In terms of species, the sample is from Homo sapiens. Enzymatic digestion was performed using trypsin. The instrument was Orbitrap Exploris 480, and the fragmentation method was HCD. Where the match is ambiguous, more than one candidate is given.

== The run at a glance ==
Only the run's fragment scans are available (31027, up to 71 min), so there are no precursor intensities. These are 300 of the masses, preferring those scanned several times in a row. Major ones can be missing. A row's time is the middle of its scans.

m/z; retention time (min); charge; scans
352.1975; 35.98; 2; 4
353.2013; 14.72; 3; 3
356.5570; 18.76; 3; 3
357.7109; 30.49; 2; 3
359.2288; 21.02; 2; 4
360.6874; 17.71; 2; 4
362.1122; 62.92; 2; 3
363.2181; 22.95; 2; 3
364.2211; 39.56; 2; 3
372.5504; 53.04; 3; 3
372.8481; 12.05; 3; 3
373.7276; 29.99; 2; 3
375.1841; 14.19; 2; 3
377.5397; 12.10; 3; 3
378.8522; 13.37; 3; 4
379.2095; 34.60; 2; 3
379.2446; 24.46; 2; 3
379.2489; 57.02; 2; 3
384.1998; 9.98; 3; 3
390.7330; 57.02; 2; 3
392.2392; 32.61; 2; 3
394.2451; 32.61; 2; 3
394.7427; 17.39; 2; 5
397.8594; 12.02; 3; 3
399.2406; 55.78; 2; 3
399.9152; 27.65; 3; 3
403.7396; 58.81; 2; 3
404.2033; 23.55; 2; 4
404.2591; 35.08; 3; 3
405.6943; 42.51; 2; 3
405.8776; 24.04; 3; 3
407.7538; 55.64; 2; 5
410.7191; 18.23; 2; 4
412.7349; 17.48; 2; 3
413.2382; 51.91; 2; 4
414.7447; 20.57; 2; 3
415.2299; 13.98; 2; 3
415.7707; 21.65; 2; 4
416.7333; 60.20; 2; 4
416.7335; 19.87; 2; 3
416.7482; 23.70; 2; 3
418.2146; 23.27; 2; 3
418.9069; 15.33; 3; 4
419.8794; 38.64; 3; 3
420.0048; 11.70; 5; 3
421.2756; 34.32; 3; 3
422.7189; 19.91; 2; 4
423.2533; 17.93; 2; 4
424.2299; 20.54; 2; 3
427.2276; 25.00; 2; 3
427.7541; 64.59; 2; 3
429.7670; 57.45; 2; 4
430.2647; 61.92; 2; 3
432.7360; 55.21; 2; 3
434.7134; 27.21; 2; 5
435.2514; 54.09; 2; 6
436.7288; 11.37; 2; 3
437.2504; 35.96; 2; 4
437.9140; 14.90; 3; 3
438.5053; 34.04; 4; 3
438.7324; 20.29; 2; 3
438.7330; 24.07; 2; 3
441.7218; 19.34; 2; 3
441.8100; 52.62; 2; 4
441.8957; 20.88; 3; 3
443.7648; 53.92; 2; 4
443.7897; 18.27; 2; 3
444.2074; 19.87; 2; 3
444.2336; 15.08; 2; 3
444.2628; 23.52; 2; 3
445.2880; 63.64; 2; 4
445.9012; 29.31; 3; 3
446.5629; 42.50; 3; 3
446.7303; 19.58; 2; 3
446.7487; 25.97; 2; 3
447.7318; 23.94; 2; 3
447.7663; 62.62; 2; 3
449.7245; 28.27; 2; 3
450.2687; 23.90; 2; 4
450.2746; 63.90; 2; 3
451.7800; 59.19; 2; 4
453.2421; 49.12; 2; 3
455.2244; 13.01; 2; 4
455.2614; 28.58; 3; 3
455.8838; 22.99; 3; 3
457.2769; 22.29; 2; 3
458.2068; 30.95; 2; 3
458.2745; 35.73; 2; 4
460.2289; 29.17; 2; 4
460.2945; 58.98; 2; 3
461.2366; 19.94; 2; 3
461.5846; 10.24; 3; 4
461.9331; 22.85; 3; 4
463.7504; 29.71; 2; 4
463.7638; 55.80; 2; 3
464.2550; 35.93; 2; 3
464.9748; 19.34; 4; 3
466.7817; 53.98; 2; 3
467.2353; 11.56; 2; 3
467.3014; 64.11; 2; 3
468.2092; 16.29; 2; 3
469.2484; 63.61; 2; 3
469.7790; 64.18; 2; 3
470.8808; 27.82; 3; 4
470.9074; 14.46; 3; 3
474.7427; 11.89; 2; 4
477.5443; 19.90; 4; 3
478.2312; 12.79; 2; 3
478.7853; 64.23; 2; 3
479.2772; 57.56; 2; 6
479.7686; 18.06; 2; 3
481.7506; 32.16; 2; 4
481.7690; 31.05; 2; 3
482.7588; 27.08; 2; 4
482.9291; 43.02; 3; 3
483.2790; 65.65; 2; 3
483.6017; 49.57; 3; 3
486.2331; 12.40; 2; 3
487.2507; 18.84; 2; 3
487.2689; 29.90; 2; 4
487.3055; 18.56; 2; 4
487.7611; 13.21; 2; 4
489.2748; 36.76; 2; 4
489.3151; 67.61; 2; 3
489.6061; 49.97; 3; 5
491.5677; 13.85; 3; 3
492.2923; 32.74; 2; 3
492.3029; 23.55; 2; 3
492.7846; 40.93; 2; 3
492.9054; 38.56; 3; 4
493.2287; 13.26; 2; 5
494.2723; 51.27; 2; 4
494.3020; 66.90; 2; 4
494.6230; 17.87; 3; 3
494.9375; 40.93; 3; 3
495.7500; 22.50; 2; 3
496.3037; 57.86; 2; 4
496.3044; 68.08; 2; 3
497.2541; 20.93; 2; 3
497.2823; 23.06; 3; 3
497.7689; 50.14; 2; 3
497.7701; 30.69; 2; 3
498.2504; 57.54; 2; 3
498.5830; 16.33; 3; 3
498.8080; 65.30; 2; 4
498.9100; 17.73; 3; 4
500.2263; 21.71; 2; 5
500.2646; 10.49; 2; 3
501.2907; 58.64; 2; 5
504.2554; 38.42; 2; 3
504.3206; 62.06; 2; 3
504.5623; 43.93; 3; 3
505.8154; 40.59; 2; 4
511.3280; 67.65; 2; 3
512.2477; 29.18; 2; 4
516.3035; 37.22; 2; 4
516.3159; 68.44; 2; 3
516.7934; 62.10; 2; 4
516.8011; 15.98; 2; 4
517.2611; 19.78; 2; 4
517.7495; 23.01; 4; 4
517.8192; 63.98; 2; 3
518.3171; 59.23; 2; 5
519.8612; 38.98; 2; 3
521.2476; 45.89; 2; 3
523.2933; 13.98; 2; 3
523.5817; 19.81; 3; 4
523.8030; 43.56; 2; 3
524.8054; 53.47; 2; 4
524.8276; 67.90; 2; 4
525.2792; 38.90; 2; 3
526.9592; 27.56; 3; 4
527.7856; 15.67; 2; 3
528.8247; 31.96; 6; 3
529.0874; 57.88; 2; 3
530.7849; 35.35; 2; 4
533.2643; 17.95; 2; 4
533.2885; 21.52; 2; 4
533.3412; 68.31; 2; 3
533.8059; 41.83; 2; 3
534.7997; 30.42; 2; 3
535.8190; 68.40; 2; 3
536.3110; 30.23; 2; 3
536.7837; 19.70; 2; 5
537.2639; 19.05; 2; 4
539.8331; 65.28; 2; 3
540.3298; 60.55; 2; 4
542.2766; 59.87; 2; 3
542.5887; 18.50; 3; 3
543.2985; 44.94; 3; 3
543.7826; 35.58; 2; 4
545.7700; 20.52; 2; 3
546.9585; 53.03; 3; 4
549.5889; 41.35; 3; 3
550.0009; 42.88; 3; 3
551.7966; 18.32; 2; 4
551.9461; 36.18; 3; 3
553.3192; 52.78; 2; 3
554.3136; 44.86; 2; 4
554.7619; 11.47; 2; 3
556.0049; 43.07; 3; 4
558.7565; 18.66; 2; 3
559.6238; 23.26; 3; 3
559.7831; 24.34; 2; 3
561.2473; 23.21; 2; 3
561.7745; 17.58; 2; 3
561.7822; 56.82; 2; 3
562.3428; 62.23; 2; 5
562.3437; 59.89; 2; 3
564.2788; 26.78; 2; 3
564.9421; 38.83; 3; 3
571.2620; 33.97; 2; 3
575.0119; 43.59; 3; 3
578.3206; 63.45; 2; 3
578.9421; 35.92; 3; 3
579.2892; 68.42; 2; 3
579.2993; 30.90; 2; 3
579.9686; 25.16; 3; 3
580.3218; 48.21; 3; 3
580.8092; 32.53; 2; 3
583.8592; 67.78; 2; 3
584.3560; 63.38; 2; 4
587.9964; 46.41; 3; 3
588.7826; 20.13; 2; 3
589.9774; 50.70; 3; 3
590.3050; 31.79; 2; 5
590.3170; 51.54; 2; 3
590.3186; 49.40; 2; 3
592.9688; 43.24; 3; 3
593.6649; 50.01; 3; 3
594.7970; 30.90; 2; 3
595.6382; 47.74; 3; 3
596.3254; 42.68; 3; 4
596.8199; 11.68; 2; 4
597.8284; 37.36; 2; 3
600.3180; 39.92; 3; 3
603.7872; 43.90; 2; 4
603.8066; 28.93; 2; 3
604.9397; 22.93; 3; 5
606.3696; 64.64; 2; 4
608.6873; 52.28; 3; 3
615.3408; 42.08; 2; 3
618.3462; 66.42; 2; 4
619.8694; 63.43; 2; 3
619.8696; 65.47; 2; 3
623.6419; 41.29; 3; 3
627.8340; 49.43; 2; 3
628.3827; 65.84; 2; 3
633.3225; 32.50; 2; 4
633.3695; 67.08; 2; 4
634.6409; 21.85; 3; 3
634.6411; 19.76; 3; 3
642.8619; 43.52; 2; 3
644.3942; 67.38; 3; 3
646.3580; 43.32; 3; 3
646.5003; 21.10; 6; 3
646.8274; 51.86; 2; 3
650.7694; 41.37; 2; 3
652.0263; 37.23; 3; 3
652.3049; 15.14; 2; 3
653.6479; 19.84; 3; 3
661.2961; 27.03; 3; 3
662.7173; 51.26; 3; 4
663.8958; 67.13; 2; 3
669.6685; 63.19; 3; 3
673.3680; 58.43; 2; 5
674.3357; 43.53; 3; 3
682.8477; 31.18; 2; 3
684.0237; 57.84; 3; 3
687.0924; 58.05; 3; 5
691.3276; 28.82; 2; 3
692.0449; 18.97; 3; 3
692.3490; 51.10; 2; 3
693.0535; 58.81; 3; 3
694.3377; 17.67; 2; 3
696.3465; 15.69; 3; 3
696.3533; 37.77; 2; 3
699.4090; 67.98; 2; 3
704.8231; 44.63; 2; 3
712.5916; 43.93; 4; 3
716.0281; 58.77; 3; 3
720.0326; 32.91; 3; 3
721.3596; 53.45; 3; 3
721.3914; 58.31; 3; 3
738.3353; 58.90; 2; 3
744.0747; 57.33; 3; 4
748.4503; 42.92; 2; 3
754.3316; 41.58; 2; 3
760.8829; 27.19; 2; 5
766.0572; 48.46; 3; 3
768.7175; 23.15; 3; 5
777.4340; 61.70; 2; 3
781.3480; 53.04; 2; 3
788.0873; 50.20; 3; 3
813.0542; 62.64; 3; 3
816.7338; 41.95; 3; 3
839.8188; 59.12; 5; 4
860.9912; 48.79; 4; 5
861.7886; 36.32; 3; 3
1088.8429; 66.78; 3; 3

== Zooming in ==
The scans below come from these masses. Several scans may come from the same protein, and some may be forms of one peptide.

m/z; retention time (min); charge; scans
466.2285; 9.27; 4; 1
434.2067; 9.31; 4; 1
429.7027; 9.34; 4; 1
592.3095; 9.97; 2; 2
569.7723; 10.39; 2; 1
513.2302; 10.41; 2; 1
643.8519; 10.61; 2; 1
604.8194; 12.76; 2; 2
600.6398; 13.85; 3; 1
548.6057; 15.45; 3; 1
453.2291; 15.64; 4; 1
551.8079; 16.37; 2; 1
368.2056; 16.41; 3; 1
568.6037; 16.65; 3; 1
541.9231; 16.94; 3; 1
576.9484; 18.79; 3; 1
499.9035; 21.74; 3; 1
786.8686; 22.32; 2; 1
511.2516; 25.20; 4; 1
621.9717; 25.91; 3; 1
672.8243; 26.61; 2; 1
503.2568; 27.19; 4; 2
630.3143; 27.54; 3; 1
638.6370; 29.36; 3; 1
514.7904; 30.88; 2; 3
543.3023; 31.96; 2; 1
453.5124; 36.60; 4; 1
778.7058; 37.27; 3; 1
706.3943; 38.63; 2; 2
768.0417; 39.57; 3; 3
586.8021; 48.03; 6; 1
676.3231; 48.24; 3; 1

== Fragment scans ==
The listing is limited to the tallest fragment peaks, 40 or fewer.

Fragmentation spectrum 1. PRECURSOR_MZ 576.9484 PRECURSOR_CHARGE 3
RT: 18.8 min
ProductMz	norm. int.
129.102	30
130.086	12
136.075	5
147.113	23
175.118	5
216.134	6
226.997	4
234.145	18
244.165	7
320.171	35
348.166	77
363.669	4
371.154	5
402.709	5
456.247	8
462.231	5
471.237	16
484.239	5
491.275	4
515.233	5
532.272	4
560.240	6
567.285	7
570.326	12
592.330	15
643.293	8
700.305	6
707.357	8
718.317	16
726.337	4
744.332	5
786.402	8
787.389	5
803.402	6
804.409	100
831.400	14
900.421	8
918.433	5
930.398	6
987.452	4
Peak annotations: 129.102 -> y1-H2O+; 147.113 -> y1+; 130.086 -> y1-NH3+; 570.326 -> y6+; 456.247 -> y5-NH3+; 643.293 -> b4+; 244.165 -> y2+; 930.398 -> b7+; 744.332 -> b5+; 484.239 -> y10-H2O++; 515.233 -> b3+; 726.337 -> b5-H2O+; 363.669 -> b5-H2O++
Proposed sequence: (cam)-RWDQTADQTPGATPK (medium, 70%)
From: Splicing factor 3B subunit 1 (SF3B1, O75533), if the peptide is right

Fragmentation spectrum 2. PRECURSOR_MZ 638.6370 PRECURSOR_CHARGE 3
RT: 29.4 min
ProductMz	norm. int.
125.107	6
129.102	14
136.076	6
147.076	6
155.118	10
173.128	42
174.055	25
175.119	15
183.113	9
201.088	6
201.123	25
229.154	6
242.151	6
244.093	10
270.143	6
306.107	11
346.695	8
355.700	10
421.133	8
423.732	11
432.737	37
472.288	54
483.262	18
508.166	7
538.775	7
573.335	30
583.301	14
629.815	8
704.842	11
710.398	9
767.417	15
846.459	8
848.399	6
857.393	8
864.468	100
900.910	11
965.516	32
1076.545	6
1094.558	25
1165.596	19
Peak annotations: 864.468 -> y8+; 472.288 -> y4+; 173.128 -> a2+; 432.737 -> y8++; 965.516 -> y9+; 573.335 -> y5+; 201.123 -> b2+; 1094.558 -> y10+; 1165.596 -> y11+; 483.262 -> y9++; 767.417 -> y7+; 175.119 -> y1+; 583.301 -> y11++; 900.910 -> y16++; 704.842 -> y13++; 423.732 -> y8-H2O++; 306.107 -> SW(diox) internal; 244.093 -> DQ internal; 355.700 -> y6++; 710.398 -> y6+; 183.113 -> b2-H2O+; 857.393 -> y15++; 346.695 -> y6-H2O++; 421.133 -> SW(diox)D internal; 846.459 -> y8-H2O+; 538.775 -> y10-H2O++; 508.166 -> SSW(diox)D internal; 270.143 -> b3-H2O+; 1076.545 -> y10-H2O+; 201.088 -> AE internal
Proposed sequence: LSSW(diox)DQAETPGHTPSLR (fairly high, 90%)
From: Splicing factor 3B subunit 1 (SF3B1, O75533)

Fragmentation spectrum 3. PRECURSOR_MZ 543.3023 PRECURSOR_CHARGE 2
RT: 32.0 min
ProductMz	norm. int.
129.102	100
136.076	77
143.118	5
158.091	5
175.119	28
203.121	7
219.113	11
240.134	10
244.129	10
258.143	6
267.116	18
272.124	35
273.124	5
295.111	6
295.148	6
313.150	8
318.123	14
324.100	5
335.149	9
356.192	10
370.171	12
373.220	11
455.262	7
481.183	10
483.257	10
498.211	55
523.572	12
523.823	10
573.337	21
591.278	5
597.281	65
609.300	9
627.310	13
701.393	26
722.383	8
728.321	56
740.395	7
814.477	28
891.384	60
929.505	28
Peak annotations: 129.102 -> a1+; 272.124 -> b2+; 175.119 -> y1+; 814.477 -> y7+; 929.505 -> y8+; 701.393 -> y6+; 573.337 -> y5+; 373.220 -> y3+; 244.129 -> a2+; 356.192 -> y3-NH3+; 158.091 -> y1-NH3+
Proposed sequence: (cam)-VDLQSLPTR (medium, 80%)
From: Protein dpy-30 homolog (DPY30, Q9C005), if the peptide is right

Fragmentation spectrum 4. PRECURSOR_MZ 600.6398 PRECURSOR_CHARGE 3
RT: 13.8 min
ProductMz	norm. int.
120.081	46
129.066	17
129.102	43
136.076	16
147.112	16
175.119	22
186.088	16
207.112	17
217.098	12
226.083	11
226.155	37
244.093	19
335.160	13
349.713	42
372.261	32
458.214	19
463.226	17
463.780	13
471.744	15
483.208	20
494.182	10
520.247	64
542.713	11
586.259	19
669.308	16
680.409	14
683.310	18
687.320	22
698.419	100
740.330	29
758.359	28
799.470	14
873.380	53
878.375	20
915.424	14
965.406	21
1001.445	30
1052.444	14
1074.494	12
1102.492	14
Peak annotations: 698.419 -> y7+; 873.380 -> b7+; 129.102 -> y1-H2O+; 349.713 -> y7++; 226.155 -> PK internal; 372.261 -> y3+; 1001.445 -> b8+; 758.359 -> b6+; 687.320 -> b5+; 244.093 -> DQ internal; 458.214 -> b3+; 129.066 -> GA internal; 147.112 -> y1+; 669.308 -> b5-H2O+; 799.470 -> y8+; 1102.492 -> b9+; 680.409 -> y7-H2O+; 335.160 -> b5-H2O++; 1074.494 -> a9+
Proposed sequence: RWDQTADQTPGATPKK (high, 99%)
From: Splicing factor 3B subunit 1 (SF3B1, O75533)

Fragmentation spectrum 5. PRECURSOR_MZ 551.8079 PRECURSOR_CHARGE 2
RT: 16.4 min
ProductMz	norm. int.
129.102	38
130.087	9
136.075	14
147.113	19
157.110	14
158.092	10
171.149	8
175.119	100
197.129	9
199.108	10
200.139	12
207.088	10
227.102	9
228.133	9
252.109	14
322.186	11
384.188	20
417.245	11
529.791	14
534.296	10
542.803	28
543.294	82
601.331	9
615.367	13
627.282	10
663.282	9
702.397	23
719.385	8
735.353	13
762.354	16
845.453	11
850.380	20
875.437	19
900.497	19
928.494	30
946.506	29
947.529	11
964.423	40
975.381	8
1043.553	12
Peak annotations: 175.119 -> y1+; 543.294 -> precursor-NH3++; 928.494 -> b8+; 946.506 -> y8+; 542.803 -> precursor-H2O++; 702.397 -> b6+; 384.188 -> y3-NH3+; 900.497 -> a8+; 157.110 -> y1-H2O+; 615.367 -> b5+; 845.453 -> y7+; 158.092 -> y1-NH3+; 199.108 -> PE-CO internal; 601.331 -> y5+; 227.102 -> PE internal
Proposed sequence: RTMIISPER (high, 99%)
From: Splicing factor 3B subunit 1 (SF3B1, O75533)

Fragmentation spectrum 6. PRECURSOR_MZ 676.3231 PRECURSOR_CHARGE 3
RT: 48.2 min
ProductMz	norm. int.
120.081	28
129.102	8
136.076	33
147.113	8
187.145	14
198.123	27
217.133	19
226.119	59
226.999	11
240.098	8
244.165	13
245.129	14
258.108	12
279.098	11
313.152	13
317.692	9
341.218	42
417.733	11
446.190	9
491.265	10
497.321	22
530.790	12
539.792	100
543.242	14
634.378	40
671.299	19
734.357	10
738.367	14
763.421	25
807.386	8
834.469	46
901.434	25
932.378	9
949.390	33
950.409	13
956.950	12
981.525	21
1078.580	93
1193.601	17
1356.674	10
Peak annotations: 539.792 -> y9++; 1078.580 -> y9+; 226.119 -> b2+; 341.218 -> y3+; 634.378 -> y5+; 949.390 -> b8+; 136.076 -> Y immonium; 120.081 -> F immonium; 198.123 -> a2+; 901.434 -> y15++; 763.421 -> y6+; 497.321 -> y4+; 981.525 -> y8+; 217.133 -> PF-CO internal; 671.299 -> b6+; 1193.601 -> y10+; 245.129 -> PF internal; 738.367 -> PFAEHR internal; 543.242 -> b5+; 313.152 -> b3+; 244.165 -> y2+; 530.790 -> y9-H2O++; 258.108 -> EQ internal; 956.950 -> y16-NH3++; 279.098 -> YD internal; 417.733 -> y7++; 734.357 -> y12-NH3++; 1356.674 -> y11+; 491.265 -> y8++; 446.190 -> QSTE internal; 317.692 -> y5++; 807.386 -> y13++; 240.098 -> EQ-H2O internal; 147.113 -> y1+; 129.102 -> y1-H2O+
Proposed sequence: PQSTEQYDPFAEHRPPK (high, 99%)
From: Splicing factor 3B subunit 1 (SF3B1, O75533)

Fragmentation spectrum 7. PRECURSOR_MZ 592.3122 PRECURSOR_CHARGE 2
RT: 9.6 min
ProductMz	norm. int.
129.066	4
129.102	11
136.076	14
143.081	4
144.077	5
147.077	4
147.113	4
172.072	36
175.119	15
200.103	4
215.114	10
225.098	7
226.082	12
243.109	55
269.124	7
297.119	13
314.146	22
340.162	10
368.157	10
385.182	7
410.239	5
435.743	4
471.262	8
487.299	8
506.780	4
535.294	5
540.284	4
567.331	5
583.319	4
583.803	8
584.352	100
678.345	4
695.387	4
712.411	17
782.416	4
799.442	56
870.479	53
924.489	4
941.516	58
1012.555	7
Peak annotations: 584.352 -> y5+; 941.516 -> y9+; 799.442 -> y7+; 243.109 -> b3+; 870.479 -> y8+; 172.072 -> b2+; 314.146 -> b4+; 712.411 -> y6+; 175.119 -> y1+; 297.119 -> b4-NH3+; 226.082 -> b3-NH3+; 215.114 -> a3+; 368.157 -> b5-NH3+; 487.299 -> y4+; 471.262 -> y9++; 583.803 -> precursor-NH3++; 1012.555 -> y10+; 225.098 -> b3-H2O+; 385.182 -> b5+; 567.331 -> y5-NH3+; 410.239 -> PPSK internal; 144.077 -> a2+; 535.294 -> y11++; 782.416 -> y7-NH3+; 435.743 -> y8++; 506.780 -> y10++; 129.066 -> GA internal; 924.489 -> y9-NH3+; 200.103 -> GAA internal; 695.387 -> y6-NH3+; 143.081 -> AA internal
Proposed sequence: NGAAASQPPSKR (high, 99%)
From: Splicing factor 3B subunit 1 (SF3B1, O75533)

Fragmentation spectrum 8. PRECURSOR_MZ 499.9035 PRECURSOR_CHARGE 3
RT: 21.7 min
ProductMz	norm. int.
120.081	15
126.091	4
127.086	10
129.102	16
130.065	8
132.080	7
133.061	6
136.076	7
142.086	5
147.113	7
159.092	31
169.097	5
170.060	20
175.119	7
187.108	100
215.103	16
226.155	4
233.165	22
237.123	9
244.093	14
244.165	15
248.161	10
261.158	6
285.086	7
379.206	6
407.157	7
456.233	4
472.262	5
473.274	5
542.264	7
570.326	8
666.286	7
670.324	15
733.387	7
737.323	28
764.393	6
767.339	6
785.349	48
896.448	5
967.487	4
Peak annotations: 159.092 -> W immonium; 129.102 -> y1-H2O+; 244.165 -> y2+; 570.326 -> y6+; 147.113 -> y1+; 764.393 -> y8-NH3+; 473.274 -> y5+; 896.448 -> y9+; 967.487 -> y10+; 226.155 -> y2-H2O+
Proposed sequence: WDQTADQT(-h2o)PGATPK (very low, 35%)
From: Splicing factor 3B subunit 1 (SF3B1, O75533), if the peptide is right

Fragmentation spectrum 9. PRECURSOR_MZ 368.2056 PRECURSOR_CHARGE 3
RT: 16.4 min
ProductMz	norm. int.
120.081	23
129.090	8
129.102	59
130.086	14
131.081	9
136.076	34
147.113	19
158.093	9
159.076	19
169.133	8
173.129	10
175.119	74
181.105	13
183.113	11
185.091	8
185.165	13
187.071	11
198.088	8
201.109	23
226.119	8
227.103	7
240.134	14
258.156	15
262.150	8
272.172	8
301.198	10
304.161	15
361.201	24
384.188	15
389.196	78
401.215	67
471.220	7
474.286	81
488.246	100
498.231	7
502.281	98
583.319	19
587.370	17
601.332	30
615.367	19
The same neutral mass as scan 5, at another charge and at about the same time. The peaks in common include that scan's b5+, y1+ and y5+.
Peak annotations: 488.246 -> y4+; 502.281 -> b4+; 474.286 -> a4+; 389.196 -> b3+; 175.119 -> y1+; 401.215 -> y3+; 601.332 -> y5+; 361.201 -> a3+; 201.109 -> y3++; 583.319 -> y5-H2O+; 615.367 -> b5+; 587.370 -> a5+; 258.156 -> b2+; 384.188 -> y3-NH3+; 304.161 -> y2+; 158.093 -> y1-NH3+; 185.091 -> SP internal; 227.103 -> PE internal; 471.220 -> y4-NH3+
Proposed sequence: RTMIISPER (high, 99%)
From: Splicing factor 3B subunit 1 (SF3B1, O75533)

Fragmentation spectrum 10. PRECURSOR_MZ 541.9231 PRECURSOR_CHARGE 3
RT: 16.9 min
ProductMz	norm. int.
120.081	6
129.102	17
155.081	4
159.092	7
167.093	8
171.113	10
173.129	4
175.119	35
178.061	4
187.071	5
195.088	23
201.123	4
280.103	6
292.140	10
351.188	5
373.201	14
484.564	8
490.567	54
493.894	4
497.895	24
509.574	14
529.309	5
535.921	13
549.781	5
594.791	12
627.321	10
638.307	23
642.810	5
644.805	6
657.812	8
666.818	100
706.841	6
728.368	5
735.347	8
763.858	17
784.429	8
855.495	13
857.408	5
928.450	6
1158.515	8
Peak annotations: 666.818 -> y12++; 490.567 -> y13+++; 175.119 -> y1+; 638.307 -> y11++; 195.088 -> GH internal; 763.858 -> y14++; 373.201 -> y6++; 509.574 -> y14+++; 535.921 -> precursor-H2O+++; 594.791 -> y10++; 627.321 -> y5-NH3+; 292.140 -> b3+; 167.093 -> GH-CO internal; 735.347 -> y13++; 657.812 -> y12-H2O++; 159.092 -> W immonium; 928.450 -> y8-NH3+; 728.368 -> y6-NH3+; 857.408 -> y7-NH3+; 155.081 -> b2+
Proposed sequence: PGHGSGWAETPRTDR (high, 99%)
From: Splicing factor 3B subunit 1 (SF3B1, O75533)

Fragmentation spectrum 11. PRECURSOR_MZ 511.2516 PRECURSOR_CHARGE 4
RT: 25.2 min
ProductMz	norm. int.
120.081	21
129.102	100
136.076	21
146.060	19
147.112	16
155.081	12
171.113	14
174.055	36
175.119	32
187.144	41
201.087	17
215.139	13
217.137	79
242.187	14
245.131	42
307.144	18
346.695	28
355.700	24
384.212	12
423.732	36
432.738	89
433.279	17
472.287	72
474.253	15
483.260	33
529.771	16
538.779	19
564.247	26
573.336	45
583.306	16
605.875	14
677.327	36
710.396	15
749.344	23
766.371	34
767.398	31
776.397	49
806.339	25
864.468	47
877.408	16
Compared with scan 2, this peptide measures about 128.09 Da heavier. Shared peaks include that scan's y4+, y5+, y6+, y6++, y8+, y8++, y9++ and y11++.
Peak annotations: 432.738 -> y8++; 472.287 -> y4+; 864.468 -> y8+; 573.336 -> y5+; 423.732 -> y8-H2O++; 483.260 -> y9++; 175.119 -> y1+; 346.695 -> y6-H2O++; 355.700 -> y6++; 749.344 -> b6+; 538.779 -> y10-H2O++; 201.087 -> AE internal; 877.408 -> b7+; 583.306 -> y11++; 474.253 -> y9-H2O++; 710.396 -> y6+; 242.187 -> b2+; 384.212 -> y7++; 155.081 -> PG internal
Proposed sequence: KLSSW(diox)DQAETPGHTPSLR (fairly high, 85%)
From: Splicing factor 3B subunit 1 (SF3B1, O75533)

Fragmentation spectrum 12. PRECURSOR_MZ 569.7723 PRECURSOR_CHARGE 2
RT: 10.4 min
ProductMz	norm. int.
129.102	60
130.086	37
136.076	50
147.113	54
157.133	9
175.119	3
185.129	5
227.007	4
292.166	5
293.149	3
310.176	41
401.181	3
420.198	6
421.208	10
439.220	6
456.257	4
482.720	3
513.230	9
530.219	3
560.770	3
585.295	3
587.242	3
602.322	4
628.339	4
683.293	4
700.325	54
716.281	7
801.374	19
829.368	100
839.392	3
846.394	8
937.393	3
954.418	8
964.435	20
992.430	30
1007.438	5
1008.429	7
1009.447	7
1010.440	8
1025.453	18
Peak annotations: 829.368 -> b7+; 129.102 -> y1-H2O+; 147.113 -> y1+; 700.325 -> b6+; 136.076 -> Y immonium; 310.176 -> y2+; 130.086 -> y1-NH3+; 992.430 -> b8+; 964.435 -> a8+; 801.374 -> a7+; 1025.453 -> y8+; 421.208 -> y3-H2O+; 157.133 -> a2+; 513.230 -> y8++; 954.418 -> y7+; 1008.429 -> y8-NH3+; 439.220 -> y3+; 420.198 -> y6++; 185.129 -> b2+; 292.166 -> y2-H2O+; 1007.438 -> y8-H2O+; 683.293 -> y5+; 456.257 -> b4+; 530.219 -> REDE internal; 560.770 -> precursor-H2O++; 937.393 -> y7-NH3+; 839.392 -> y6+; 585.295 -> b5+
Proposed sequence: IADREDEYK (high, 99%)
From: Splicing factor 3B subunit 1 (SF3B1, O75533)

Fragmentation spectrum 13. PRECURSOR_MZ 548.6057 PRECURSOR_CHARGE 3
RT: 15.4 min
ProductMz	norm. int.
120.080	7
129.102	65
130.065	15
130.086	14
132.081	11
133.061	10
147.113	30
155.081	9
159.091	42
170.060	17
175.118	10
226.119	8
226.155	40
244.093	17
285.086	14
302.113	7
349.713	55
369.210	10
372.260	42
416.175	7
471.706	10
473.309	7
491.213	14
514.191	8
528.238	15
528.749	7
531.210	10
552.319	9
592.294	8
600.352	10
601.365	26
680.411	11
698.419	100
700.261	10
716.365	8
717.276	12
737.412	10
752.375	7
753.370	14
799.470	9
Against scan 4, this peptide measures about 156.10 Da lighter. The peaks in common include scan 4's y1+, y3+, y7+, y7++ and y8+. Shifted by that mass: scan 4's b3+ to 302.113 (b2+ here), b7+ to 717.276 (b6+ here).
Peak annotations: 698.419 -> y7+; 129.102 -> y1-H2O+; 349.713 -> y7++; 372.260 -> y3+; 159.091 -> W immonium; 226.155 -> PK internal; 147.113 -> y1+; 601.365 -> y6+; 244.093 -> DQ internal; 130.086 -> y1-NH3+; 717.276 -> b6+; 680.411 -> y7-H2O+; 700.261 -> b6-NH3+; 155.081 -> PG internal; 799.470 -> y8+; 514.191 -> b4-NH3+; 226.119 -> PGA internal; 302.113 -> b2+; 473.309 -> y4+; 416.175 -> DQTA internal
Proposed sequence: WDQTADQTPGATPKK (high, 99%)
From: Splicing factor 3B subunit 1 (SF3B1, O75533)

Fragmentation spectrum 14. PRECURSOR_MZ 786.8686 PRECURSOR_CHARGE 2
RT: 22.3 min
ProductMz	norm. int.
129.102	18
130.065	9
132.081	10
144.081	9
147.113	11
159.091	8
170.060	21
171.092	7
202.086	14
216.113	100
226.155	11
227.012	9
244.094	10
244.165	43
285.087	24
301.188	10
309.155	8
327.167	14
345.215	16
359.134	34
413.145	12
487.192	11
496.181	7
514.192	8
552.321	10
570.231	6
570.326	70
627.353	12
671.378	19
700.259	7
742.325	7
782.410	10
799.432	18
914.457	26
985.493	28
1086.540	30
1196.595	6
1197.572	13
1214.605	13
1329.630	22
Peak annotations: 216.113 -> a1+; 570.326 -> y6+; 244.165 -> y2+; 359.134 -> b2+; 1086.540 -> y11+; 985.493 -> y10+; 914.457 -> y9+; 1329.630 -> y13+; 671.378 -> y7+; 129.102 -> y1-H2O+; 799.432 -> y8+; 345.215 -> y3+; 327.167 -> QTP internal; 1214.605 -> y12+; 1197.572 -> y12-NH3+; 226.155 -> y2-H2O+; 487.192 -> b3+; 147.113 -> y1+; 782.410 -> y8-NH3+; 244.094 -> DQ internal; 552.321 -> y6-H2O+; 159.091 -> W immonium; 309.155 -> QTP-H2O internal; 1196.595 -> y12-H2O+; 570.231 -> b4-H2O+
Proposed sequence: (cam)-WDQTADQTPGATPK (medium, 70%) / WD(cam)QTADQTPGATPK (very low, 10%)
The site of the modification is ambiguous.
From: Splicing factor 3B subunit 1 (SF3B1, O75533)

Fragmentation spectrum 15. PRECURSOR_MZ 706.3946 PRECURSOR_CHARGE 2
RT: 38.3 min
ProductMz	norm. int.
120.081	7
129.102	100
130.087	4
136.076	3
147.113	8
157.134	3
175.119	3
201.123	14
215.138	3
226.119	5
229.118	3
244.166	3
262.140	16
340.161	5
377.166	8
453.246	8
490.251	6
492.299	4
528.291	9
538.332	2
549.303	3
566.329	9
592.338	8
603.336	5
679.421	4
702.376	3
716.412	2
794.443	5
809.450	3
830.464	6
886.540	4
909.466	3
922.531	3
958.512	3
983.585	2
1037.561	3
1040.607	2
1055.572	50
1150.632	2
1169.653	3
Peak annotations: 129.102 -> y1-H2O+; 1055.572 -> y9+; 262.140 -> y2+; 201.123 -> a2+; 566.329 -> PQNLL internal; 528.291 -> y9++; 147.113 -> y1+; 592.338 -> y10++; 453.246 -> PQNL internal; 377.166 -> y3+; 830.464 -> y7+; 490.251 -> y4+; 226.119 -> PQ internal; 603.336 -> y5+; 340.161 -> PQN internal; 130.087 -> y1-NH3+; 809.450 -> b7+; 1037.561 -> y9-H2O+; 922.531 -> b8+; 958.512 -> y8+; 229.118 -> b2+; 1150.632 -> b10+; 716.412 -> y6+
Proposed sequence: DLKPQNLLIDDK (high, 99%)
From: Cyclin-dependent kinase 1 (CDK1, P06493)

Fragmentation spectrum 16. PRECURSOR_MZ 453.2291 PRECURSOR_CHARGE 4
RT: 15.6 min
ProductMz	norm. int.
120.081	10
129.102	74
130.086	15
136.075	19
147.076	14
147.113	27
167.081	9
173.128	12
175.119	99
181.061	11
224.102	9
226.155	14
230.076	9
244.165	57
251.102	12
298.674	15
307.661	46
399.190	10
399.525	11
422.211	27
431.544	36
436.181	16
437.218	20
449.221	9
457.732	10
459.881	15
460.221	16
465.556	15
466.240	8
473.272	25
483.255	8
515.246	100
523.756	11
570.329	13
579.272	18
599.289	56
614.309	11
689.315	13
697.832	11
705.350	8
Peak annotations: 515.246 -> b8++; 129.102 -> y1-H2O+; 244.165 -> y2+; 307.661 -> b4++; 422.211 -> b6++; 147.113 -> y1+; 473.272 -> y5+; 579.272 -> b9++; 465.556 -> b12+++; 130.086 -> y1-NH3+; 226.155 -> y2-H2O+; 689.315 -> b12-NH3++; 570.329 -> y6+; 697.832 -> b12++; 614.309 -> b4+; 457.732 -> b7++; 449.221 -> b7-NH3++
Proposed sequence: RRWDQTADQT(-h2o)PGATPK (fairly high, 90%)
From: Splicing factor 3B subunit 1 (SF3B1, O75533)

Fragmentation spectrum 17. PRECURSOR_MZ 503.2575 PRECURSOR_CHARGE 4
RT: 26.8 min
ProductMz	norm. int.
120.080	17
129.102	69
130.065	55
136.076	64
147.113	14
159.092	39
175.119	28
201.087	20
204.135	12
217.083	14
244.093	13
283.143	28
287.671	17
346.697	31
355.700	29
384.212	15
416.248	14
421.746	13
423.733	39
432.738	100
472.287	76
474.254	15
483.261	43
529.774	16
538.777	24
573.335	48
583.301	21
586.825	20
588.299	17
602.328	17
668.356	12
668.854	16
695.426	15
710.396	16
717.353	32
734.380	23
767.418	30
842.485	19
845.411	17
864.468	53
Against scan 11, this peptide measures about 31.98 Da lighter. The peaks in common include that scan's y5+, y6+, y6++, y7++, y8+, y8++, y9++ and y11++. Shifted by that mass: that scan's b6+ to 717.353.
Peak annotations: 432.738 -> y8++; 472.287 -> y4+; 864.468 -> y8+; 573.335 -> y5+; 483.261 -> y9++; 423.733 -> y8-H2O++; 159.092 -> W immonium; 717.353 -> b6+; 346.697 -> y6-H2O++; 767.418 -> y7+; 355.700 -> y6++; 175.119 -> y1+; 538.777 -> y10-H2O++; 583.301 -> y11++; 201.087 -> AE internal; 602.328 -> b5+; 845.411 -> b7+; 710.396 -> y6+; 384.212 -> y7++; 474.254 -> y9-H2O++; 416.248 -> b4+; 244.093 -> DQ internal
Proposed sequence: KLSSWDQAETPGHTPSLR (high, 99%)
From: Splicing factor 3B subunit 1 (SF3B1, O75533)

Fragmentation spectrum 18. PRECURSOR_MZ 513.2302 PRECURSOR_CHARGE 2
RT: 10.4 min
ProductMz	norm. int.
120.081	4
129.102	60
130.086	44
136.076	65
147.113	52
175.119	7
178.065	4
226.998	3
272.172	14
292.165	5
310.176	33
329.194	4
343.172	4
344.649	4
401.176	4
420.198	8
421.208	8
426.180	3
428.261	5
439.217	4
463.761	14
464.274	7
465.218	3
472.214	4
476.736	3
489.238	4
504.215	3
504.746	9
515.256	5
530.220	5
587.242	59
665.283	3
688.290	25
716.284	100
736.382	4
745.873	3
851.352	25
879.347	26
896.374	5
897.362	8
Relative to scan 12, this peptide measures about 113.08 Da lighter. Recurring here: that scan's y1+, y2+, y3+ and y6++. Moved by the same mass: scan 12's b4+ to 343.172 (b3+ here), b5+ to 472.214 (b4+ here), b6+ to 587.242 (b5+ here), b7+ to 716.284 (b6+ here), b8+ to 879.347 (b7+ here).
Peak annotations: 716.284 -> b6+; 136.076 -> Y immonium; 129.102 -> y1-H2O+; 587.242 -> b5+; 147.113 -> y1+; 130.086 -> y1-NH3+; 310.176 -> y2+; 879.347 -> b7+; 688.290 -> a6+; 851.352 -> a7+; 421.208 -> y3-H2O+; 420.198 -> y6++; 530.220 -> REDE internal; 292.165 -> y2-H2O+; 439.217 -> y3+; 401.176 -> DRE internal; 343.172 -> b3+; 472.214 -> b4+; 665.283 -> y5-H2O+
Proposed sequence: ADREDEYK (high, 99%)
From: Splicing factor 3B subunit 1 (SF3B1, O75533)

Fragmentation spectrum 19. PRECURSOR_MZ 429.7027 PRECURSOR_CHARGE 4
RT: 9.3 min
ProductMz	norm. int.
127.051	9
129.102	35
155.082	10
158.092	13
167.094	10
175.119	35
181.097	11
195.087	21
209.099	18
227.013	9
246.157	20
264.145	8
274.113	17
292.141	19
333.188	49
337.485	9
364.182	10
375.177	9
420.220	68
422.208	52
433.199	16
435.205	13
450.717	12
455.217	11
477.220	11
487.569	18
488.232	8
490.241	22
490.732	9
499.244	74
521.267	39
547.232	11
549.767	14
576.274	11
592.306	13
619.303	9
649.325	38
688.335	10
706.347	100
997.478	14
Peak annotations: 706.347 -> y8+; 499.244 -> y11++; 420.220 -> y4+; 422.208 -> y9++; 333.188 -> y3+; 521.267 -> y5+; 649.325 -> y7+; 175.119 -> y1+; 490.241 -> y11-H2O++; 195.087 -> GH internal; 246.157 -> y2+; 292.141 -> PGH internal; 487.569 -> y16+++; 274.113 -> b6++; 549.767 -> y12++; 997.478 -> y11+; 592.306 -> y6+; 158.092 -> y1-NH3+; 450.717 -> y10++; 547.232 -> b6+; 455.217 -> y15+++; 181.097 -> T(-h2o)P internal; 477.220 -> PGHGGA internal; 576.274 -> y13-H2O++; 167.094 -> GH-CO internal; 688.335 -> y8-H2O+; 155.082 -> PG internal; 490.732 -> y11-NH3++; 337.485 -> b11+++; 375.177 -> T(-h2o)PGH internal
Proposed sequence: GDT(-h2o)PGHATPGHGGATSSAR (low, 55%) / GD(-h2o)TPGHATPGHGGATSSAR (very low, 25%)
The site of the modification is ambiguous.
From: Splicing factor 3B subunit 1 (SF3B1, O75533), if the peptide is right

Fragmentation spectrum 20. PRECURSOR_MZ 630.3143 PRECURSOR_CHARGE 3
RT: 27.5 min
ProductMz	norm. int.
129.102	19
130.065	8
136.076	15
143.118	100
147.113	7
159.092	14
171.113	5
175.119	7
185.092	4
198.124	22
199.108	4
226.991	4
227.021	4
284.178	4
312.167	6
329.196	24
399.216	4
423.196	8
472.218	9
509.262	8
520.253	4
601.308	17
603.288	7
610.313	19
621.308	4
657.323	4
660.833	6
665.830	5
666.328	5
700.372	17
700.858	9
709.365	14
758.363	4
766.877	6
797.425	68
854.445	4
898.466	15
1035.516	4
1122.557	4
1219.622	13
Peak annotations: 143.118 -> a1+; 797.425 -> y9+; 329.196 -> y3+; 610.313 -> y13++; 700.372 -> y8+; 601.308 -> y13-H2O++; 898.466 -> y10+; 709.365 -> y15++; 159.092 -> W immonium; 1219.622 -> y13+; 700.858 -> y15-NH3++; 472.218 -> b3+; 423.196 -> TPSH internal; 509.262 -> y11-H2O++; 175.119 -> y1+; 312.167 -> y3-NH3+; 660.833 -> y14++; 766.877 -> y16++; 171.113 -> b1+; 1035.516 -> y11+; 1122.557 -> y12+; 199.108 -> PT internal; 399.216 -> y9++; 520.253 -> PTPSH internal; 185.092 -> PS internal; 758.363 -> y16-NH3++
Proposed sequence: (cam)-IWDPTPSHTPAGAATPGR (fairly high, 85%)
From: Splicing factor 3B subunit 1 (SF3B1, O75533)

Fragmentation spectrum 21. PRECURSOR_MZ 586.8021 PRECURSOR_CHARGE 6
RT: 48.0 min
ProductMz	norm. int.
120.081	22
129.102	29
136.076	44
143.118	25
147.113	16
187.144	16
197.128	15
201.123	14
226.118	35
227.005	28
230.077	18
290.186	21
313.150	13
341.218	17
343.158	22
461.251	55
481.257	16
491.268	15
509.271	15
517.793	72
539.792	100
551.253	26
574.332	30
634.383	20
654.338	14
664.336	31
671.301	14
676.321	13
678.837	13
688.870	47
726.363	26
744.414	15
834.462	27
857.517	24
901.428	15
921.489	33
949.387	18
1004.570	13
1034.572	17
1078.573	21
Relative to scan 6, this peptide measures about 1488.82 Da heavier. Shared peaks include that scan's y1+, y3+, y5+, y8++, y9+, y9++ and y15++.
Peak annotations: 539.792 -> y9++; 517.793 -> b10++; 461.251 -> b9++; 688.870 -> b13++; 136.076 -> Y immonium; 226.118 -> PQ internal; 921.489 -> b9+; 574.332 -> b11++; 129.102 -> y1-H2O+; 834.462 -> y7+; 343.158 -> LND internal; 120.081 -> F immonium; 1078.573 -> y9+; 634.383 -> y5+; 230.077 -> ND internal; 341.218 -> y3+; 1034.572 -> b10+; 147.113 -> y1+; 197.128 -> PV internal; 491.268 -> y8++; 901.428 -> y15++; 509.271 -> b10-NH3++; 671.301 -> PQSTEQ internal; 654.338 -> b6+; 676.321 -> y17+++; 313.150 -> PQS internal; 678.837 -> y11++
Proposed sequence: KPGYHAPVALLNDIPQSTEQYDPFAEHRPPK (fairly high, 90%)
From: Splicing factor 3B subunit 1 (SF3B1, O75533)

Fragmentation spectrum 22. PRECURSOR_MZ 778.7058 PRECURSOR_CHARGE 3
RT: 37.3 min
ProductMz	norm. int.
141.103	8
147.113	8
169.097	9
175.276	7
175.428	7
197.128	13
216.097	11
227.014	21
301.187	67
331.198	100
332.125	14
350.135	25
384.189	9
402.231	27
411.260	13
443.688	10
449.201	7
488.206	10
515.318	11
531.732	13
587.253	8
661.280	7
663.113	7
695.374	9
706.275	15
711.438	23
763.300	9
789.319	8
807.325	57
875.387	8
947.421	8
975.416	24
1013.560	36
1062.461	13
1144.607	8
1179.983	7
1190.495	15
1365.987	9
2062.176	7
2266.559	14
Peak annotations: 301.187 -> y3+; 807.325 -> b6+; 1013.560 -> y11+; 402.231 -> y4+; 975.416 -> b8+; 711.438 -> y7+; 1190.495 -> b10+; 706.275 -> b5+; 411.260 -> TPVL internal; 531.732 -> b9++; 1062.461 -> b9+; 197.128 -> PV internal; 515.318 -> y5+; 216.097 -> SQ internal; 488.206 -> b8++; 443.688 -> b7-H2O++; 169.097 -> PA internal; 384.189 -> PASQ internal; 947.421 -> a8+; 587.253 -> b10-NH3++; 789.319 -> b6-H2O+; 141.103 -> PA-CO internal; 1144.607 -> y12+; 147.113 -> y1+; 661.280 -> b11++
Proposed sequence: SRW(diox)DETPASQMGGSTPVLTPGK (fairly high, 85%)
From: Splicing factor 3B subunit 1 (SF3B1, O75533)

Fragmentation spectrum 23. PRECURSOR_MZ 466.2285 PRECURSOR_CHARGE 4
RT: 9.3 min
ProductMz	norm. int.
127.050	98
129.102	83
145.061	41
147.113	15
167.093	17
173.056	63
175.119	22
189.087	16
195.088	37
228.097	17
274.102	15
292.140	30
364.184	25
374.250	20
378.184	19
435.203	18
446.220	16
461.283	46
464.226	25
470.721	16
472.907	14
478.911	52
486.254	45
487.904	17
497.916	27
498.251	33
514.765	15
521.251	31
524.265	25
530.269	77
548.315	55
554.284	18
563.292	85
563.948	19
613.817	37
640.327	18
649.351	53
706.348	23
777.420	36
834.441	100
Peak annotations: 834.441 -> y9+; 563.292 -> y12++; 129.102 -> y1-H2O+; 530.269 -> y17+++; 173.056 -> b2+; 548.315 -> y5+; 478.911 -> y15+++; 461.283 -> y4+; 486.254 -> y10++; 145.061 -> a2+; 613.817 -> y13++; 195.088 -> GH internal; 777.420 -> y8+; 498.251 -> y16+++ 13C; 292.140 -> PGH internal; 497.916 -> y16+++; 464.226 -> PGHAT internal; 374.250 -> y3+; 563.948 -> y18+++; 640.327 -> y14-H2O++; 554.284 -> y12-H2O++; 167.093 -> GH-CO internal; 189.087 -> TS internal; 147.113 -> y1+; 514.765 -> y11++; 274.102 -> b3+
Proposed sequence: GDTPGHATPGHGGATSSARK (high, 99%)
From: Splicing factor 3B subunit 1 (SF3B1, O75533)

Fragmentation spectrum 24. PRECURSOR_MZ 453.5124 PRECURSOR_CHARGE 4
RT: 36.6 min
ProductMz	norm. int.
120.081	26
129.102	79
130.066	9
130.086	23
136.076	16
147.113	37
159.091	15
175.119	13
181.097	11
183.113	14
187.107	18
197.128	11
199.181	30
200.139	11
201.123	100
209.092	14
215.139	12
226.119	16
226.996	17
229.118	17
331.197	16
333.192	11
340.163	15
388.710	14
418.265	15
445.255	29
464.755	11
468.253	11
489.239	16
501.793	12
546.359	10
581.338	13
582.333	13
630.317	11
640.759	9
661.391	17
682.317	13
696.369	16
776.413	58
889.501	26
Relative to scan 15, the neutral mass is about 399.25 Da heavier. Shared peaks include scan 15's b2+ and y1+. Moved by the same mass: scan 15's y2+ to 661.391 (y6+ here), y3+ to 776.413 (y7+ here), y4+ to 889.501 (y8+ here).
Peak annotations: 201.123 -> a2+; 129.102 -> y1-H2O+; 776.413 -> y7+; 147.113 -> y1+; 445.255 -> y8++; 889.501 -> y8+; 130.086 -> y1-NH3+; 661.391 -> y6+; 229.118 -> b2+; 331.197 -> y6++; 226.119 -> PQ internal; 696.369 -> b6+; 340.163 -> PQN internal; 418.265 -> y4+; 388.710 -> y7++; 582.333 -> b5+; 215.139 -> TI internal; 501.793 -> y9++; 468.253 -> KPQN internal; 197.128 -> TI-H2O internal; 546.359 -> y5+
Proposed sequence: DLKPQNLLIDDKGTIK (high, 99%)
From: Cyclin-dependent kinase 1 (CDK1, P06493)

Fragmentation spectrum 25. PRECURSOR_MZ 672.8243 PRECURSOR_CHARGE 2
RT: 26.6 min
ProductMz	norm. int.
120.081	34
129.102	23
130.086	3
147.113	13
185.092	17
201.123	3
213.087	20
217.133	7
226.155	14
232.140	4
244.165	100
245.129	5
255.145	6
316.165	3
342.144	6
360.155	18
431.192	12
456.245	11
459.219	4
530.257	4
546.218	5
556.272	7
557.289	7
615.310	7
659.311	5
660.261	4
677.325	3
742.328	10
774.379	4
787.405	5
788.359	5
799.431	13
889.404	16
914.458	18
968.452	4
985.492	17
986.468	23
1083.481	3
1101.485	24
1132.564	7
Peak annotations: 244.165 -> y2+; 120.081 -> F immonium; 1101.485 -> b11+; 129.102 -> y1-H2O+; 213.087 -> b2+; 360.155 -> b3+; 914.458 -> y9+; 185.092 -> a2+; 985.492 -> y10+; 889.404 -> b9+; 226.155 -> y2-H2O+; 147.113 -> y1+; 799.431 -> y8+; 431.192 -> b4+; 456.245 -> y4+; 1132.564 -> y11+; 615.310 -> y12++; 217.133 -> PF-CO internal; 557.289 -> y5+; 342.144 -> b3-H2O+; 546.218 -> b5+; 245.129 -> PF internal; 788.359 -> b8+; 660.261 -> b7+; 968.452 -> b10-H2O+; 130.086 -> y1-NH3+; 316.165 -> PFA internal; 1083.481 -> b11-H2O+
Proposed sequence: DPFADGGKTPDPK (high, 99%)
From: Splicing factor 3B subunit 1 (SF3B1, O75533)

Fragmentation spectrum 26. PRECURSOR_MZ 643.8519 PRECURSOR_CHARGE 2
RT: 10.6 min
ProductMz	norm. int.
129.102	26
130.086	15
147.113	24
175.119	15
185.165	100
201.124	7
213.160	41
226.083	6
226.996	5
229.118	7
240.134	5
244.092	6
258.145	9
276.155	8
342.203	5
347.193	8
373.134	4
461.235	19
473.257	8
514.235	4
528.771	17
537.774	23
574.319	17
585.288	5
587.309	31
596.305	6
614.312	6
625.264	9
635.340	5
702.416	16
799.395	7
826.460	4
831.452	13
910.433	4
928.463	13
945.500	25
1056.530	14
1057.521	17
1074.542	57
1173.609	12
Peak annotations: 185.165 -> a2+; 1074.542 -> y9+; 213.160 -> b2+; 587.309 -> y10++; 129.102 -> y1-H2O+; 945.500 -> y8+; 147.113 -> y1+; 537.774 -> y9++; 461.235 -> y4+; 528.771 -> y9-H2O++; 574.319 -> y5+; 1057.521 -> y9-NH3+; 702.416 -> y6+; 130.086 -> y1-NH3+; 1056.530 -> y9-H2O+; 831.452 -> y7+; 1173.609 -> y10+; 258.145 -> y2-H2O+; 276.155 -> y2+; 473.257 -> y8++; 347.193 -> y3+; 229.118 -> VE internal; 201.124 -> VE-CO internal; 226.083 -> EN-H2O internal; 244.092 -> EN internal; 342.203 -> b3+; 585.288 -> b5+; 635.340 -> precursor-NH3++; 373.134 -> ENE internal; 826.460 -> b7+
Proposed sequence: IVENEKINAEK (high, 99%)
From: Protein dpy-30 homolog (DPY30, Q9C005)

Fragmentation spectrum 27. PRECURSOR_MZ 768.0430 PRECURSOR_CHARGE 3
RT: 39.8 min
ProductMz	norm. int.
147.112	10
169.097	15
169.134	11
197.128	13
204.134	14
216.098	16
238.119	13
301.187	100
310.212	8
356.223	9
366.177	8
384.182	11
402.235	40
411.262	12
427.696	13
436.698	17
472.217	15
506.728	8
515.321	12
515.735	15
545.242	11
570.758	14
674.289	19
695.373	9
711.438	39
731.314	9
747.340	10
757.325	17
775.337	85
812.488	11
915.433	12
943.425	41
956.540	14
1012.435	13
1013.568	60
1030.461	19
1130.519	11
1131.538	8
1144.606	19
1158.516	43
Compared with scan 22, this peptide measures about 31.99 Da lighter. Shared peaks include that scan's y1+, y3+, y4+, y5+, y7+, y11+ and y12+. Shifted by that mass, divided by the ion's charge: that scan's b5+ to 674.289, b6+ to 775.337, b8+ to 943.425, b8++ to 472.217, b9+ to 1030.461.
Peak annotations: 301.187 -> y3+; 775.337 -> b6+; 1013.568 -> y11+; 1158.516 -> b10+; 943.425 -> b8+; 402.235 -> y4+; 711.438 -> y7+; 674.289 -> b5+; 1030.461 -> b9+; 1144.606 -> y12+; 757.325 -> b6-H2O+; 436.698 -> b7++; 216.098 -> SQ internal; 515.735 -> b9++; 472.217 -> b8++; 169.097 -> PA internal; 956.540 -> y10+; 204.134 -> y2+; 570.758 -> b10-H2O++; 427.696 -> b7-H2O++; 197.128 -> PV internal; 411.262 -> TPVL internal; 515.321 -> y5+; 915.433 -> a8+; 812.488 -> y8+; 169.134 -> PV-CO internal; 545.242 -> b4+; 1130.519 -> a10+; 147.112 -> y1+; 747.340 -> a6+; 356.223 -> y7++; 506.728 -> b9-H2O++; 310.212 -> PVL internal
Proposed sequence: SRWDETPASQMGGSTPVLTPGK (high, 99%)
From: Splicing factor 3B subunit 1 (SF3B1, O75533)

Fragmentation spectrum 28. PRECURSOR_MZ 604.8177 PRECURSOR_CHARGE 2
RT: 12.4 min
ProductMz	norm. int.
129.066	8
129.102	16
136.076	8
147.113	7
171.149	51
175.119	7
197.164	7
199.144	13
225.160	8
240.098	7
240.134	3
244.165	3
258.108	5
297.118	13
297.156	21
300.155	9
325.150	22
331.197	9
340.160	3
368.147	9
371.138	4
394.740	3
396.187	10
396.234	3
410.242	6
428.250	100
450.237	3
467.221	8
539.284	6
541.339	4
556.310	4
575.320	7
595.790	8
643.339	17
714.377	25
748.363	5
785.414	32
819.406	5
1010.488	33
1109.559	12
Peak annotations: 428.250 -> y4+; 171.149 -> a2+; 1010.488 -> y11+; 785.414 -> y8+; 714.377 -> y7+; 325.150 -> VN(-nh3)GA internal; 643.339 -> y6+; 129.102 -> y1-H2O+; 297.118 -> N(-nh3)GAA internal; 199.144 -> b2+; 1109.559 -> y12+; 331.197 -> y3+; 129.066 -> GA internal; 147.113 -> y1+; 539.284 -> y5-NH3+; 410.242 -> y4-H2O+; 556.310 -> y5+
Proposed sequence: VVN(-nh3)GAAASQPPSK (medium, 70%)
From: Splicing factor 3B subunit 1 (SF3B1, O75533), if the peptide is right

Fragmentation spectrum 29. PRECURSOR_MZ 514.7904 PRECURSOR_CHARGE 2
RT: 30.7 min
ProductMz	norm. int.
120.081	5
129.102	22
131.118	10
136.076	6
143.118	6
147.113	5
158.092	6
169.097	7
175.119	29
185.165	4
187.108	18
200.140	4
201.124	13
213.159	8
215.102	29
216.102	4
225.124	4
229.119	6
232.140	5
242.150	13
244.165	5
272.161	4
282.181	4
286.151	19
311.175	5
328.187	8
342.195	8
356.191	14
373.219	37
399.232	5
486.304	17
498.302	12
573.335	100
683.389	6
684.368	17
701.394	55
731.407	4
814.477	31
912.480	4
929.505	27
Peak annotations: 573.335 -> y5+; 701.394 -> y6+; 373.219 -> y3+; 814.477 -> y7+; 175.119 -> y1+; 215.102 -> b2+; 929.505 -> y8+; 187.108 -> a2+; 486.304 -> y4+; 684.368 -> y6-NH3+; 356.191 -> y3-NH3+; 201.124 -> SL internal; 242.150 -> LQ internal; 342.195 -> y6-H2O++; 328.187 -> b3+; 158.092 -> y1-NH3+; 229.119 -> DL internal; 683.389 -> y6-H2O+; 399.232 -> y7-NH3++; 912.480 -> y8-NH3+
Proposed sequence: VDLQSLPTR (high, 99%)
From: Protein dpy-30 homolog (DPY30, Q9C005)

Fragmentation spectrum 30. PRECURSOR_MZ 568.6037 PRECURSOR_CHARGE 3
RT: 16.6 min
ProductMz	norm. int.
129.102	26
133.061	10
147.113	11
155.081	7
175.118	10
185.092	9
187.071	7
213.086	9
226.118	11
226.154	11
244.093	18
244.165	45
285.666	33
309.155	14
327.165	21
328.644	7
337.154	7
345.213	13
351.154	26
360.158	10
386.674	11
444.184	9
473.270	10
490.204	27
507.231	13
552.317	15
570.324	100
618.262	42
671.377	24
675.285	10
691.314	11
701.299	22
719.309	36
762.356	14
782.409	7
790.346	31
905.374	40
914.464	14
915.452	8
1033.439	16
Compared with scan 16, the neutral mass is about 106.10 Da lighter. Shared peaks include scan 16's y1+, y2+, y5+ and y6+.
Peak annotations: 570.324 -> y6+; 244.165 -> y2+; 618.262 -> b4+; 905.374 -> b7+; 719.309 -> b5+; 285.666 -> y6++; 790.346 -> b6+; 490.204 -> b3+; 129.102 -> y1-H2O+; 351.154 -> b5-H2O++; 671.377 -> y7+; 701.299 -> b5-H2O+; 327.165 -> QTP internal; 244.093 -> DQ internal; 1033.439 -> b8+; 552.317 -> y6-H2O+; 914.464 -> y9+; 762.356 -> a6+; 309.155 -> QTP-H2O internal; 345.213 -> y3+; 691.314 -> a5+; 226.154 -> y2-H2O+; 386.674 -> b6-H2O++; 147.113 -> y1+; 226.118 -> PGA internal; 473.270 -> y5+; 360.158 -> b5++; 444.184 -> b7-H2O++; 155.081 -> PG internal; 187.071 -> AD internal; 782.409 -> y8-NH3+
Proposed sequence: RW(diox)DQTADQTPGATPK (fairly high, 85%)
From: Splicing factor 3B subunit 1 (SF3B1, O75533)

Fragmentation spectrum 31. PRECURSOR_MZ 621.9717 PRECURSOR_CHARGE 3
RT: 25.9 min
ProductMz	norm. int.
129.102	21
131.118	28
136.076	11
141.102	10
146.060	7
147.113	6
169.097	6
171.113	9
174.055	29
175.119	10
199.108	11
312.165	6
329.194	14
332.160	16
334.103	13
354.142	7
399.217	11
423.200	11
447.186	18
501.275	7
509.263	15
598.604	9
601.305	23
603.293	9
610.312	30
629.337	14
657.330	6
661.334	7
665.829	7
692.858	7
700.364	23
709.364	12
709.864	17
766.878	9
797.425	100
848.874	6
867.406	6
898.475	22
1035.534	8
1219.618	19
Compared with scan 20, this peptide measures about 25.03 Da lighter. Shared peaks include scan 20's y9+, y9++, y10+, y11+, y13+, y13++, y15++ and y16++. Shifted by that mass: scan 20's b3+ to 447.186.
Peak annotations: 797.425 -> y9+; 610.312 -> y13++; 601.305 -> y13-H2O++; 898.475 -> y10+; 1219.618 -> y13+; 447.186 -> b3+; 709.864 -> y15++ 13C; 332.160 -> b2+; 509.263 -> y11-H2O++; 629.337 -> y7+; 329.194 -> y3+; 334.103 -> W(diox)D internal; 709.364 -> y15++; 423.200 -> TPSH internal; 199.108 -> PT internal; 399.217 -> y9++; 175.119 -> y1+; 141.102 -> PA-CO internal; 171.113 -> PT-CO internal; 766.878 -> y16++; 1035.534 -> y11+; 501.275 -> y5+; 867.406 -> y17-NH3++; 312.165 -> y3-NH3+; 169.097 -> PA internal
Proposed sequence: IW(diox)DPTPSHTPAGAATPGR (fairly high, 90%)
From: Splicing factor 3B subunit 1 (SF3B1, O75533)

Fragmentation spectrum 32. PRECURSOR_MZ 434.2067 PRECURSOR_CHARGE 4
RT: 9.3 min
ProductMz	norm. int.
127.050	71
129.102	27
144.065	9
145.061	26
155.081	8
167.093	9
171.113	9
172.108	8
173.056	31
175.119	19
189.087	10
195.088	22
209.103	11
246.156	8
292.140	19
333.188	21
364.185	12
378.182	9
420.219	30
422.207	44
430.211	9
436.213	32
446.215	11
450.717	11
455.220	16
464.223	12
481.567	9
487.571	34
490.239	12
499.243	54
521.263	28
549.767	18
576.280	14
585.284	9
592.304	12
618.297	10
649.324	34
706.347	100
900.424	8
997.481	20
Against scan 23, this peptide measures about 128.09 Da lighter. The peaks in common include scan 23's b2+. Shifted by that mass: that scan's y3+ to 246.156 (y2+ here), y4+ to 333.188 (y3+ here), y5+ to 420.219 (y4+ here), y8+ to 649.324 (y7+ here), y9+ to 706.347 (y8+ here).
Peak annotations: 706.347 -> y8+; 499.243 -> y11++; 422.207 -> y9++; 649.324 -> y7+; 487.571 -> y16+++; 436.213 -> y14+++; 173.056 -> b2+; 420.219 -> y4+; 521.263 -> y5+; 145.061 -> a2+; 195.088 -> GH internal; 333.188 -> y3+; 997.481 -> y11+; 292.140 -> PGH internal; 175.119 -> y1+; 549.767 -> y12++; 455.220 -> y15+++; 576.280 -> y13-H2O++; 464.223 -> PGHAT internal; 490.239 -> y11-H2O++; 592.304 -> y6+; 450.717 -> y10++; 209.103 -> HA internal; 189.087 -> TS internal; 167.093 -> GH-CO internal; 585.284 -> y13++; 246.156 -> y2+; 900.424 -> y10+; 155.081 -> PG internal
Proposed sequence: GDTPGHATPGHGGATSSAR (fairly high, 90%)
From: Splicing factor 3B subunit 1 (SF3B1, O75533)

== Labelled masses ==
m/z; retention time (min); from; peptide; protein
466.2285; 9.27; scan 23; GDTPGHATPGHGGATSSARK; SF3B1
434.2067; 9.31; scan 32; GDTPGHATPGHGGATSSAR; SF3B1
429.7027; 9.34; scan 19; GDT(-h2o)PGHATPGHGGATSSAR (uncertain); SF3B1, if the peptide is right
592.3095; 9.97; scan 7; NGAAASQPPSKR; SF3B1
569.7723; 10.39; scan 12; IADREDEYK; SF3B1
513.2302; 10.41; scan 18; ADREDEYK; SF3B1
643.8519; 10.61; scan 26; IVENEKINAEK; DPY30
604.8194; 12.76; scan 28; VVN(-nh3)GAAASQPPSK (uncertain); SF3B1, if the peptide is right
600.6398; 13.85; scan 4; RWDQTADQTPGATPKK; SF3B1
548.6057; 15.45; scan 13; WDQTADQTPGATPKK; SF3B1
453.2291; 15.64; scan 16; RRWDQTADQT(-h2o)PGATPK; SF3B1
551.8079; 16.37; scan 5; RTMIISPER; SF3B1
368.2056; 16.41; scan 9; RTMIISPER; SF3B1
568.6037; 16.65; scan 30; RW(diox)DQTADQTPGATPK; SF3B1
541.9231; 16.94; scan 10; PGHGSGWAETPRTDR; SF3B1
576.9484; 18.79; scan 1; (cam)-RWDQTADQTPGATPK (uncertain); SF3B1, if the peptide is right
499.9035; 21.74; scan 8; WDQTADQT(-h2o)PGATPK (only a guess); SF3B1, if the peptide is right
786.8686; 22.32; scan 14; (cam)-WDQTADQTPGATPK (site uncertain); SF3B1
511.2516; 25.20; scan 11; KLSSW(diox)DQAETPGHTPSLR; SF3B1
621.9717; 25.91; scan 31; IW(diox)DPTPSHTPAGAATPGR; SF3B1
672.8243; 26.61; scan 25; DPFADGGKTPDPK; SF3B1
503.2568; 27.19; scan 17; KLSSWDQAETPGHTPSLR; SF3B1
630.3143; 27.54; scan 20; (cam)-IWDPTPSHTPAGAATPGR; SF3B1
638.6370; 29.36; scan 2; LSSW(diox)DQAETPGHTPSLR; SF3B1
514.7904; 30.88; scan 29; VDLQSLPTR; DPY30
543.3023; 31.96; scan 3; (cam)-VDLQSLPTR (uncertain); DPY30, if the peptide is right
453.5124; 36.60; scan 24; DLKPQNLLIDDKGTIK; CDK1
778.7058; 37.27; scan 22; SRW(diox)DETPASQMGGSTPVLTPGK; SF3B1
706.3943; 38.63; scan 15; DLKPQNLLIDDK; CDK1
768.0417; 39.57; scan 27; SRWDETPASQMGGSTPVLTPGK; SF3B1
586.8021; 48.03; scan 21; KPGYHAPVALLNDIPQSTEQYDPFAEHRPPK; SF3B1
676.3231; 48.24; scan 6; PQSTEQYDPFAEHRPPK; SF3B1

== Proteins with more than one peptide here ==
- Scans 2, 4, 5, 6, 7, 9, 10, 11, 12, 13, 14, 16, 17, 18, 20, 21, 22, 23, 25, 27, 30, 31 and 32: 19 peptides of Splicing factor 3B subunit 1 (SF3B1, O75533). These scans cover residues 81-120, 124-132, 134-146, 185-196, 198-231, 253-290, 304-318 and 336-357 of its 1304 residues. Scans 1, 8, 19 and 28 may belong here too.
- Scans 15 and 24: 2 peptides of Cyclin-dependent kinase 1 (CDK1, P06493). These scans cover residues 128-143 of its 297 residues.
- Scans 26 and 29: 2 peptides of Protein dpy-30 homolog (DPY30, Q9C005). These scans cover residues 30-40 and 46-54 of its 99 residues. Scan 3 may belong here too.